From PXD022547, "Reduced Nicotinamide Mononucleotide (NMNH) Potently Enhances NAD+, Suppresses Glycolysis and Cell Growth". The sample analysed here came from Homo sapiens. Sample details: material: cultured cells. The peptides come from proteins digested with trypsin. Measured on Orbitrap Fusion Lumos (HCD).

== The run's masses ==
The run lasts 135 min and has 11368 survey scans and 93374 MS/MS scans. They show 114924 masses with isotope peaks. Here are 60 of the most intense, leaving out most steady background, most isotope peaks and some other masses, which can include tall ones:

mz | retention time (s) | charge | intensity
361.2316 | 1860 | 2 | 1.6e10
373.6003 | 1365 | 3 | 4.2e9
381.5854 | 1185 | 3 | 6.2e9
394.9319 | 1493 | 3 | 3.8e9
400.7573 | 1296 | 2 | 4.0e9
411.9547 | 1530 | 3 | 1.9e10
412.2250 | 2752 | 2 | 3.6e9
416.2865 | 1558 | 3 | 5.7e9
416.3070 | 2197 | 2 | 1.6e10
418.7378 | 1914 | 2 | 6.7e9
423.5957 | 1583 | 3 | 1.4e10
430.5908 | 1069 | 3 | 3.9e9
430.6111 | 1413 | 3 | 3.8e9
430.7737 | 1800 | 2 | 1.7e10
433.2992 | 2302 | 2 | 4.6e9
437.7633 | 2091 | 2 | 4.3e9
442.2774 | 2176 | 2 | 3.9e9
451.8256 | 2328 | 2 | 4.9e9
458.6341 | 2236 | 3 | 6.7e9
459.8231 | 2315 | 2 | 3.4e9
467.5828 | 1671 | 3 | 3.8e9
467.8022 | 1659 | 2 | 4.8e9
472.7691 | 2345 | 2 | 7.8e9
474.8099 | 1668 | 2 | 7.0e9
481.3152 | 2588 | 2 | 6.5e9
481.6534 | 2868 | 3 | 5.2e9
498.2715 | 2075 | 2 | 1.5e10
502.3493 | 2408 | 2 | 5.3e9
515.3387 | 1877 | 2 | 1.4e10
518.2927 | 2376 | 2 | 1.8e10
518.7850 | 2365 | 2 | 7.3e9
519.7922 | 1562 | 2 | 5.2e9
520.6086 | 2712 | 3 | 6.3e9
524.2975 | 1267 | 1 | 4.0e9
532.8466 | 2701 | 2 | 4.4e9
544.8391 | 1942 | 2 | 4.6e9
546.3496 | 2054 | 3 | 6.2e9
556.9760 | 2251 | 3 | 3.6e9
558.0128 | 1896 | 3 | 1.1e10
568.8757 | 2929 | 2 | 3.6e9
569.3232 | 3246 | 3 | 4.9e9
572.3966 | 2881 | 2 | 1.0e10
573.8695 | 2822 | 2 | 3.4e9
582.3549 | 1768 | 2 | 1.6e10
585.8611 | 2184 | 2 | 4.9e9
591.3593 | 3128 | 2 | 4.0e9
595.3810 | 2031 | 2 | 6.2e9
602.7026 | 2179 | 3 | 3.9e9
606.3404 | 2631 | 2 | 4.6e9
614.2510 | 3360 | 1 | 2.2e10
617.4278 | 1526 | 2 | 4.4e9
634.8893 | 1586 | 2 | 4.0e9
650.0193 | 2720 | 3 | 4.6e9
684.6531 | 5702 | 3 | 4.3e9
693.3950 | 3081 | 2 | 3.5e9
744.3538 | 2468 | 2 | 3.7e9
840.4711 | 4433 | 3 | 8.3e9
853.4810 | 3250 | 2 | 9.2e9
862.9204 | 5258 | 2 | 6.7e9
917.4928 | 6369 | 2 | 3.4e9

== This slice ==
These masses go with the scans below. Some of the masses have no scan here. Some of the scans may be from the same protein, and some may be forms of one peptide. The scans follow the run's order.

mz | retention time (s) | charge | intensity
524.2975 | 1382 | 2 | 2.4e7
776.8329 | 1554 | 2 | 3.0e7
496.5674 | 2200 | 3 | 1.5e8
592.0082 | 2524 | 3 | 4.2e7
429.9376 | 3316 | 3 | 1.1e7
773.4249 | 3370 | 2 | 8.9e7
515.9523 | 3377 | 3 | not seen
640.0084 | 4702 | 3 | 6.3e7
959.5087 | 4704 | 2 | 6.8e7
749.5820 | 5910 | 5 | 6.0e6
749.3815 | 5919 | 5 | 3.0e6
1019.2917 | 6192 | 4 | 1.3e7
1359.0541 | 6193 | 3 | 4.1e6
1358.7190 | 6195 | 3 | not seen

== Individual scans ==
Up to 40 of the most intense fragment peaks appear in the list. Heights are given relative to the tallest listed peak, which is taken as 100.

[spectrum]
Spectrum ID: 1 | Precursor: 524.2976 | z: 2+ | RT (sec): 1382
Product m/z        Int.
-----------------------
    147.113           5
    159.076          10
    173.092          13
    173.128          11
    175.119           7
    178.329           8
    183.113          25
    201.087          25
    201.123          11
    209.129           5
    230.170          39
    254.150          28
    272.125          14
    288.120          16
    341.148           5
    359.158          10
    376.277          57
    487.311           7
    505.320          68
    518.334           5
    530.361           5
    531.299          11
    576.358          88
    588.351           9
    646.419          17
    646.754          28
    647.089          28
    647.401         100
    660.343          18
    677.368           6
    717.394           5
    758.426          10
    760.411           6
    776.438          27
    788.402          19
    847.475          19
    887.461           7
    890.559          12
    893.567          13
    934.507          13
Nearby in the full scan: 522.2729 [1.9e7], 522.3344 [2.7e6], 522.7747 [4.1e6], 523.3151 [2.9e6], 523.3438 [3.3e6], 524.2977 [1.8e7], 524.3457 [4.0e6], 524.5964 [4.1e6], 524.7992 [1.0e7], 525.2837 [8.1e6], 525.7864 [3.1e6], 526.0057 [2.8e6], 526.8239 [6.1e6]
First choice: LSAEAAEK(+229.16)
Conf.: confident, 99%
Alternative assignments: none found
From: DNA replication licensing factor MCM5 (MCM5, P33992)
Peaks accounted for: 159.076 internal-SA, 173.092 internal-AE-CO, 173.128 a2, 183.113 b2-H2O, 201.087 internal-AE, 201.123 b2, 230.170 intact tag, 254.150 b3-H2O, 272.125 internal-AEA, 288.120 internal-SAE, 359.158 internal-SAEA, 376.277 y1, 487.311 y2-H2O, 505.320 y2, 576.358 y3, 647.401 y4, 758.426 y5-H2O, 776.438 y5, 847.475 y6, 934.507 y7

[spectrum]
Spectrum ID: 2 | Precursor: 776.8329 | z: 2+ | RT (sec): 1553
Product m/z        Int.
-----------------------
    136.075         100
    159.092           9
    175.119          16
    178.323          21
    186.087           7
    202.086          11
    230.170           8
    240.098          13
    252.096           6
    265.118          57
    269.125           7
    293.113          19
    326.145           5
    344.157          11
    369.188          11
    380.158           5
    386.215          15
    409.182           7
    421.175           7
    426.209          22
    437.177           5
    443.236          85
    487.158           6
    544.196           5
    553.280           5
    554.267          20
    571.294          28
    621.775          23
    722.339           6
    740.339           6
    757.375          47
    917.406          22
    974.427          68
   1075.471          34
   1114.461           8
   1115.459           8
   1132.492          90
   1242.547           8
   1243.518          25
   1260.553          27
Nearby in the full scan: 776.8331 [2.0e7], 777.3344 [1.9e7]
First choice: no confident match

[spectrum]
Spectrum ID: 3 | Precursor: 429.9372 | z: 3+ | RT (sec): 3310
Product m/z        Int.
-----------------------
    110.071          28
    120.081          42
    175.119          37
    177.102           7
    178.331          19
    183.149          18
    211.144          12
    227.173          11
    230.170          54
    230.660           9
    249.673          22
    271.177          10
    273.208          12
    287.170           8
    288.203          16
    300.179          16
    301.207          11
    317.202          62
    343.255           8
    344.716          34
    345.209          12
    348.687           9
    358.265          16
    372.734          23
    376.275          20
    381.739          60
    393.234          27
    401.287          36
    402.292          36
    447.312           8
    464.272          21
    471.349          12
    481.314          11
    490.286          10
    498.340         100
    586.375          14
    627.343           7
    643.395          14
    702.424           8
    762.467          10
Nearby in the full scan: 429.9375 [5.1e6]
First choice: K(+229.16)LDGFPLLR
Conf.: leaning, 80%
Alternative assignments: (+229.16)-KLDGFPLLR, doubtful, 20%
From: U2 small nuclear ribonucleoprotein A' (SNRPA1, P09661)
Peaks accounted for, assuming the first: 120.081 immonium F, 175.119 y1, 227.173 b2-H2O 2+, 230.170 intact tag, 249.673 y4 2+, 271.177 y2-NH3, 288.203 y2, 401.287 y3, 471.349 b2, 481.314 y4-NH3, 498.340 y4, 586.375 b3, 643.395 b4, 702.424 y6

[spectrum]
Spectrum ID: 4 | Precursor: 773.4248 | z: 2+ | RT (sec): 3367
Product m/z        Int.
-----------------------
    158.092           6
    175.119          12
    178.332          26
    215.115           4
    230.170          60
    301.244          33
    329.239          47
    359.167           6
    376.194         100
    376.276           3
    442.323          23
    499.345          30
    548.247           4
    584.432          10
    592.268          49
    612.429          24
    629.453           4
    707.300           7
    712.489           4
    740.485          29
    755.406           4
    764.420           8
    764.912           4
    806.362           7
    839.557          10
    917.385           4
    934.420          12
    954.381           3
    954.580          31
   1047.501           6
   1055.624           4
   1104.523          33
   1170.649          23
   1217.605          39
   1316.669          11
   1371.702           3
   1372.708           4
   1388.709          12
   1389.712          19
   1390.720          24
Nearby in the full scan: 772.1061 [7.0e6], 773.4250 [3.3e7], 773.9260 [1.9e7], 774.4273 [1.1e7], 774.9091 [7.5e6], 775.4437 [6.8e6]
First choice: (+229.16)-VLGIQVDTDGSGR
Conf.: confident, 99%
Alternative assignments: none found
From: DNA replication licensing factor MCM5 (MCM5, P33992)
Peaks accounted for: 158.092 y1-NH3, 175.119 y1, 215.115 y2-NH3, 230.170 intact tag, 301.244 a1, 329.239 b1, 359.167 y4-NH3, 376.194 y4, 442.323 b2, 499.345 b3, 584.432 a4, 592.268 y6, 612.429 b4, 707.300 y7, 712.489 a5, 740.485 b5, 764.420 prec-H2O 2+, 764.912 prec-NH3 2+, 806.362 y8, 839.557 b6, 917.385 y9-NH3, 934.420 y9, 954.580 b7, 1047.501 y10, 1055.624 b8, 1104.523 y11, 1170.649 b9, 1217.605 y12

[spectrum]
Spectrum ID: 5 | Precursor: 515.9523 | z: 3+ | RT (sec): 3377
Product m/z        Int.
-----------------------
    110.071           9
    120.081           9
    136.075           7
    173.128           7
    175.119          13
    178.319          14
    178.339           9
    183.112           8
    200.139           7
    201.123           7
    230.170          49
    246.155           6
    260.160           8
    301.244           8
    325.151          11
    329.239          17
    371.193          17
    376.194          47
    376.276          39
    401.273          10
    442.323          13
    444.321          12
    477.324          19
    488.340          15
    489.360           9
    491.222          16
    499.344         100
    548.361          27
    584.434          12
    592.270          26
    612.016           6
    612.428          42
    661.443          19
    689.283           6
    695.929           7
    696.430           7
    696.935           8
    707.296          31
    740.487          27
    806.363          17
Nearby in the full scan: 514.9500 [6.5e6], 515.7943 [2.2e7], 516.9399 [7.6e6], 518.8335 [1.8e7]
Same neutral mass as scan 4, at another charge and at about the same time. The peaks in common include that scan's b3, b4, b5, y1, y4, y6, y7 and y8.
First choice: (+229.16)-VLGIQVDTDGSGR
Conf.: confident, 99%
Alternative assignments: none found
From: DNA replication licensing factor MCM5 (MCM5, P33992)
Peaks accounted for: 175.119 y1, 230.170 intact tag, 301.244 a1, 329.239 b1, 376.194 y4, 442.323 b2, 491.222 y5, 499.344 b3, 584.434 a4, 592.270 y6, 612.428 b4, 689.283 y7-H2O, 707.296 y7, 740.487 b5, 806.363 y8

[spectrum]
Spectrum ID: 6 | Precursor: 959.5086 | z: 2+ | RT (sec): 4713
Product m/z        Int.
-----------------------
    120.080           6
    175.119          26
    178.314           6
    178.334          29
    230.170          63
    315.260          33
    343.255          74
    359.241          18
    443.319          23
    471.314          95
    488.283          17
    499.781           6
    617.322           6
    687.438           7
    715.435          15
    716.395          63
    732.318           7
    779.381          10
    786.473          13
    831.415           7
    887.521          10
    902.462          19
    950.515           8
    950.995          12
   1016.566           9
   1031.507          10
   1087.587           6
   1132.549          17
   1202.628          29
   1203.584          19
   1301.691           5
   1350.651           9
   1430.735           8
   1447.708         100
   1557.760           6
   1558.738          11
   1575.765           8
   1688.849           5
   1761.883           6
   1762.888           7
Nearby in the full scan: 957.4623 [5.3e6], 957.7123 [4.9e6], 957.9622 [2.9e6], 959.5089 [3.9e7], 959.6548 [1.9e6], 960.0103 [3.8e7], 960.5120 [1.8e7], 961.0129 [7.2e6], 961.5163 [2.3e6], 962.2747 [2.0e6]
First choice: (+229.16)-LQPFATEADVEEALR
Conf.: confident, 99%
Alternative assignments: none found
From: DNA replication licensing factor MCM5 (MCM5, P33992)
Peaks accounted for: 120.080 immonium F, 175.119 y1, 230.170 intact tag, 315.260 a1, 343.255 b1, 359.241 y3, 443.319 a2, 471.314 b2, 488.283 y4, 617.322 y5, 687.438 a4, 715.435 b4, 716.395 y6, 779.381 y14-H2O 2+, 786.473 b5, 831.415 y7, 887.521 b6, 902.462 y8, 950.515 prec-H2O 2+, 950.995 prec-NH3 2+, 1016.566 b7, 1031.507 y9, 1087.587 b8, 1132.549 y10, 1202.628 b9, 1203.584 y11, 1301.691 b10, 1350.651 y12, 1430.735 b11, 1447.708 y13, 1557.760 y14-H2O, 1558.738 y14-NH3, 1575.765 y14

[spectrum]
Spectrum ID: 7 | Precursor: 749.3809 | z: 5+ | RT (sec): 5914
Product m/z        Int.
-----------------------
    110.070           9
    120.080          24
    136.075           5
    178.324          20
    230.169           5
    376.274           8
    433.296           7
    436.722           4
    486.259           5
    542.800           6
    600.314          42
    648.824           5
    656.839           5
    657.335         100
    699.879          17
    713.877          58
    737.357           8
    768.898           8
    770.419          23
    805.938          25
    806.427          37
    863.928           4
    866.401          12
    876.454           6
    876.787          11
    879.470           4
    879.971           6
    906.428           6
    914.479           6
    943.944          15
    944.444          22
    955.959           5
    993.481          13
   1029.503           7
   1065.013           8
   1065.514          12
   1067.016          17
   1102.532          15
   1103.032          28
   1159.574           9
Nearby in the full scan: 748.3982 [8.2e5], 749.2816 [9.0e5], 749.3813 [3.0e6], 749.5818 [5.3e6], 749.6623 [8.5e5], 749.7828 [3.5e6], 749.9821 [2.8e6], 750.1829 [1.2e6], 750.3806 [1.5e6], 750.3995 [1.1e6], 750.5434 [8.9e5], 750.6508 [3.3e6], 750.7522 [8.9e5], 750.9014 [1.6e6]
First choice: (+229.16)-QNRDEVLDNLLAFVC(+57.02)DIRPEIHENYRIN(+0.98)G
Conf.: leaning, 75%
Alternative assignments: (+229.16)-QNRDEVLDNLLAFVC(+57.02)DIRPEIHENYR(+0.98)ING, doubtful, 10%; (+229.16)-QNRDEVLDNLLAFVC(+57.02)DIRPEIHEN(+0.98)YRING, doubtful, 5%
From: V-type proton ATPase subunit G 1 (ATP6V1G1, O75348)
Peaks accounted for, assuming the first: 110.070 immonium H, 120.080 immonium F, 136.075 immonium Y, 230.169 intact tag, 436.722 b5 2+, 486.259 b6 2+, 542.800 b7 2+, 600.314 b8 2+, 648.824 b9-NH3 2+, 657.335 b9 2+, 713.877 b10 2+, 737.357 y6, 770.419 b11 2+, 805.938 b12 2+, 863.928 y14 2+, 866.401 y7, 876.454 b20 3+, 876.787 b20 3+ isotope, 879.470 b13 2+, 879.971 b13 2+ isotope, 943.944 y15 2+, 944.444 y15 2+ isotope, 993.481 y16 2+, 1067.016 y17 2+, 1102.532 y18 2+, 1103.032 y18 2+ isotope

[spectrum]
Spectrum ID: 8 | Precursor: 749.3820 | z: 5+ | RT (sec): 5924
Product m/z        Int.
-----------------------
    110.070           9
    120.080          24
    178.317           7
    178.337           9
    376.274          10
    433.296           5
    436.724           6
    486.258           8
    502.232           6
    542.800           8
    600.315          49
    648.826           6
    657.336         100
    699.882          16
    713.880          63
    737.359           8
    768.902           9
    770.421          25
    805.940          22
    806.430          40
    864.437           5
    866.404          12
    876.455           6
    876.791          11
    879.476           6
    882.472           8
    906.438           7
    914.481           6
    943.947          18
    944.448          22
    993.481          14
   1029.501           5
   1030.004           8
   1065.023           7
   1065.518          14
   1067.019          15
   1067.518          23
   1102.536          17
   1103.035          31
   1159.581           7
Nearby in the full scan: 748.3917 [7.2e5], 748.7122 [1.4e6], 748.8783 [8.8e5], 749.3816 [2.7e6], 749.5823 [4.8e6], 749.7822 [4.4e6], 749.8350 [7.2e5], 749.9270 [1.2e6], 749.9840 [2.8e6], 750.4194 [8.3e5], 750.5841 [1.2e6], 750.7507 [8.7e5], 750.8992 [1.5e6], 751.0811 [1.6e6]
First choice: (+229.16)-QNRDEVLDNLLAFVC(+57.02)DIRPEIHENYRIN(+0.98)G
Conf.: leaning, 70%
Alternative assignments: (+229.16)-QNRDEVLDNLLAFVC(+57.02)DIRPEIHENYR(+0.98)ING, doubtful, 15%; (+229.16)-QNRDEVLDNLLAFVC(+57.02)DIRPEIHEN(+0.98)YRING, doubtful, 5%
From: V-type proton ATPase subunit G 1 (ATP6V1G1, O75348)
Peaks accounted for, assuming the first: 110.070 immonium H, 120.080 immonium F, 436.724 b5 2+, 486.258 b6 2+, 502.232 y8 2+, 542.800 b7 2+, 600.315 b8 2+, 648.826 b9-NH3 2+, 657.336 b9 2+, 713.880 b10 2+, 737.359 y6, 770.421 b11 2+, 805.940 b12 2+, 866.404 y7, 876.455 b20 3+, 876.791 b20 3+ isotope, 879.476 b13 2+, 943.947 y15 2+, 944.448 y15 2+ isotope, 993.481 y16 2+, 1067.019 y17 2+, 1067.518 y17 2+ isotope, 1102.536 y18 2+, 1103.035 y18 2+ isotope

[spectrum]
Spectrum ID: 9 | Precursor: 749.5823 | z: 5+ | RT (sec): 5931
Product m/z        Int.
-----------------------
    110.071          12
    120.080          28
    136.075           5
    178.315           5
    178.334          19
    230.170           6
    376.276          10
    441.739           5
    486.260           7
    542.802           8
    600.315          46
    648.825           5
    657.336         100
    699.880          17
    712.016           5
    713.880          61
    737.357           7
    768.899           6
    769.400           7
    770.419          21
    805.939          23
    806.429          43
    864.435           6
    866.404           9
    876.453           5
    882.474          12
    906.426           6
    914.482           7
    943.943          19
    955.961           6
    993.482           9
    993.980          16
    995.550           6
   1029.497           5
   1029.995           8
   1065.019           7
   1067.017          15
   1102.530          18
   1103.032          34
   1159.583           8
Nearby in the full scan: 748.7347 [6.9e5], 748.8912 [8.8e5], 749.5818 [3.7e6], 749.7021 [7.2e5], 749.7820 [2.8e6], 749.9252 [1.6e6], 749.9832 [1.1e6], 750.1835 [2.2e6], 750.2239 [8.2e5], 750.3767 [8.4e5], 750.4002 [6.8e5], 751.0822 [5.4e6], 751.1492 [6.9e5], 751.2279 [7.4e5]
First choice: (+229.16)-QNRDEVLDNLLAFVC(+57.02)DIRPEIHENYRIN(+0.98)G selected as M+1
Conf.: leaning, 65%
Alternative assignments: (+229.16)-QNRDEVLDNLLAFVC(+57.02)DIRPEIHEN(+0.98)YRING selected as M+1, doubtful, 5%
From: V-type proton ATPase subunit G 1 (ATP6V1G1, O75348), if the peptide is right
Peaks accounted for, assuming the first: 110.071 immonium H, 120.080 immonium F, 136.075 immonium Y, 230.170 intact tag, 486.260 b6 2+, 542.802 b7 2+, 600.315 b8 2+, 648.825 b9-NH3 2+, 657.336 b9 2+, 713.880 b10 2+, 737.357 y6, 770.419 b11 2+, 805.939 b12 2+, 866.404 y7, 876.453 b20 3+, 943.943 y15 2+, 993.482 y16 2+, 993.980 y16 2+ isotope, 1067.017 y17 2+, 1102.530 y18 2+, 1103.032 y18 2+ isotope

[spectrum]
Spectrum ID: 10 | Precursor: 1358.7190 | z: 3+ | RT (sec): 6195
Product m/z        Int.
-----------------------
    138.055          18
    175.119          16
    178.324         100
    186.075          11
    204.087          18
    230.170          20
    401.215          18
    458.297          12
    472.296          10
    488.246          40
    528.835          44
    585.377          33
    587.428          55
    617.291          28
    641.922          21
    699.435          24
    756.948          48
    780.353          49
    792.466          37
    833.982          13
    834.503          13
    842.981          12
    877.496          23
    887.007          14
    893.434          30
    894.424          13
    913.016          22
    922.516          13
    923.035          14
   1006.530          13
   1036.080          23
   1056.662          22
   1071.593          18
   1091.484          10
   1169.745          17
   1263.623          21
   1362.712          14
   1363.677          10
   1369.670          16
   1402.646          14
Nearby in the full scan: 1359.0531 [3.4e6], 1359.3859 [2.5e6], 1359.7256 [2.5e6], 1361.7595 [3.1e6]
First choice: (+229.16)-K(+229.16)PC(+57.02)VLILDDATSALDANSQLQVEQLLYESPER
Conf.: confident, 99%
Alternative assignments: none found
From: Antigen peptide transporter 1 (TAP1, Q03518)
Peaks accounted for: 175.119 y1, 230.170 intact tag, 401.215 y3, 472.296 b4 2+, 488.246 y4, 528.835 b5 2+, 585.377 b6 2+, 587.428 b1, 617.291 y5, 641.922 b7 2+, 699.435 b8 2+, 756.948 b9 2+, 780.353 y6, 792.466 b10 2+, 833.982 b11-H2O 2+, 842.981 b11 2+, 877.496 b12-H2O 2+, 893.434 y7, 913.016 b13-H2O 2+, 1006.530 y8, 1036.080 b15 2+, 1056.662 b5, 1071.593 b16 2+, 1169.745 b6, 1263.623 y10, 1362.712 y11

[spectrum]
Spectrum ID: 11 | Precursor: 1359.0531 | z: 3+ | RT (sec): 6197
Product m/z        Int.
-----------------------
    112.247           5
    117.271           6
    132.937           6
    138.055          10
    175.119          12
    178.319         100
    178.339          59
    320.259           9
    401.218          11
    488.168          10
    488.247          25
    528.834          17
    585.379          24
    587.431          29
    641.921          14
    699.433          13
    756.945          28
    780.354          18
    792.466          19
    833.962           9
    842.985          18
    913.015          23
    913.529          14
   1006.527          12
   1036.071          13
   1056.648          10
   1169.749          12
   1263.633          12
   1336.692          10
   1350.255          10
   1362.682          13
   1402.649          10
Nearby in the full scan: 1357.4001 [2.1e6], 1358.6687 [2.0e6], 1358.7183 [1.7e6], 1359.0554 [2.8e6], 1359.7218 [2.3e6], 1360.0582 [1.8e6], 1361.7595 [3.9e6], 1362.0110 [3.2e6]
First choice: (+229.16)-K(+229.16)PC(+57.02)VLILDDATSALDANSQLQVEQLLYESPER selected as M+1
Conf.: fairly confident, 95%
Alternative assignments: none found
From: Antigen peptide transporter 1 (TAP1, Q03518)
Peaks accounted for: 175.119 y1, 401.218 y3, 488.247 y4, 528.834 b5 2+, 585.379 b6 2+, 587.431 b1, 641.921 b7 2+, 699.433 b8 2+, 756.945 b9 2+, 780.354 y6, 792.466 b10 2+, 842.985 b11 2+, 913.015 b13-H2O 2+, 1006.527 y8, 1036.071 b15 2+, 1056.648 b5, 1169.749 b6, 1263.633 y10, 1362.682 y11

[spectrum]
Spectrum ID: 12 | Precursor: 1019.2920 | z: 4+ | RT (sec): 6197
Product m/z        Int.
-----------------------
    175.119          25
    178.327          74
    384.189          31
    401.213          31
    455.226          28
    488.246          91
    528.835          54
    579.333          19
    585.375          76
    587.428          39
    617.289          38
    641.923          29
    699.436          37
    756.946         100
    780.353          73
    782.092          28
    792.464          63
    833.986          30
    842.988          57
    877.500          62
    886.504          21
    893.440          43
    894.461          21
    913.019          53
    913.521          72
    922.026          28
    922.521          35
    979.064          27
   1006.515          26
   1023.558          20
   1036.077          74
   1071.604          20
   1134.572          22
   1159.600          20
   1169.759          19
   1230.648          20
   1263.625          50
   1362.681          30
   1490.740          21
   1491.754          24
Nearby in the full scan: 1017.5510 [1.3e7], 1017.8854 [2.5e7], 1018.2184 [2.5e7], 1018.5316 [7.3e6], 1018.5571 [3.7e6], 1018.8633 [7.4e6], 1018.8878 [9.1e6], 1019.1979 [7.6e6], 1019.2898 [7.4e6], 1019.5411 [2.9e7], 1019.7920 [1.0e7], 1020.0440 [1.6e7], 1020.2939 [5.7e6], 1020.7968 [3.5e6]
The same neutral mass as scan 10, at another charge and at about the same time. Shared peaks include scan 10's y1, y3, y4, y5, y6, y7, y8 and y10.
First choice: (+229.16)-K(+229.16)PC(+57.02)VLILDDATSALDANSQLQVEQLLYESPER
Conf.: confident, 99%
Alternative assignments: none found
From: Antigen peptide transporter 1 (TAP1, Q03518)
Peaks accounted for: 175.119 y1, 384.189 y3-NH3, 401.213 y3, 488.246 y4, 528.835 b5 2+, 585.375 b6 2+, 587.428 b1, 617.289 y5, 641.923 b7 2+, 699.436 b8 2+, 756.946 b9 2+, 780.353 y6, 792.464 b10 2+, 833.986 b11-H2O 2+, 842.988 b11 2+, 877.500 b12-H2O 2+, 886.504 b12 2+, 893.440 y7, 913.019 b13-H2O 2+, 913.521 b13-NH3 2+, 922.026 b13 2+, 922.521 b13 2+ isotope, 1006.515 y8, 1036.077 b15 2+, 1071.604 b16 2+, 1134.572 y9, 1169.759 b6, 1263.625 y10, 1362.681 y11, 1490.740 y12, 1491.754 y12 isotope

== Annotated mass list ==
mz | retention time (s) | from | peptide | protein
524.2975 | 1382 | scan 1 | LSAEAAEK(+229.16) | MCM5
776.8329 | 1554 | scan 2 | unassigned | -
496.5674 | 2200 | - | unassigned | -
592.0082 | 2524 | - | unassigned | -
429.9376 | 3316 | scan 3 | K(+229.16)LDGFPLLR (site uncertain) | SNRPA1
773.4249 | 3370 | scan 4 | (+229.16)-VLGIQVDTDGSGR | MCM5
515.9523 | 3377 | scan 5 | (+229.16)-VLGIQVDTDGSGR | MCM5
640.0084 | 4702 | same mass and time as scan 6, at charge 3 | (+229.16)-LQPFATEADVEEALR | MCM5
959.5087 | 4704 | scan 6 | (+229.16)-LQPFATEADVEEALR | MCM5
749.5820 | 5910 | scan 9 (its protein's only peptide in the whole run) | (+229.16)-QNRDEVLDNLLAFVC(+57.02)DIRPEIHENYRIN(+0.98)G selected as M+1 (uncertain) | ATP6V1G1, if the peptide is right (rests on one peptide)
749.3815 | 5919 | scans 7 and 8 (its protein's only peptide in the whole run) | (+229.16)-QNRDEVLDNLLAFVC(+57.02)DIRPEIHENYRIN(+0.98)G (site uncertain) | ATP6V1G1 (rests on one peptide)
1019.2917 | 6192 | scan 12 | (+229.16)-K(+229.16)PC(+57.02)VLILDDATSALDANSQLQVEQLLYESPER | TAP1
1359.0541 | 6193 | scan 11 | (+229.16)-K(+229.16)PC(+57.02)VLILDDATSALDANSQLQVEQLLYESPER selected as M+1 | TAP1
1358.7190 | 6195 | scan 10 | (+229.16)-K(+229.16)PC(+57.02)VLILDDATSALDANSQLQVEQLLYESPER | TAP1

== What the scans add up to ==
- Scans 1, 4, 5 and 6: 3 peptides of DNA replication licensing factor MCM5 (MCM5, P33992). These scans cover residues 296-308, 574-581 and 628-642 of its 734 residues.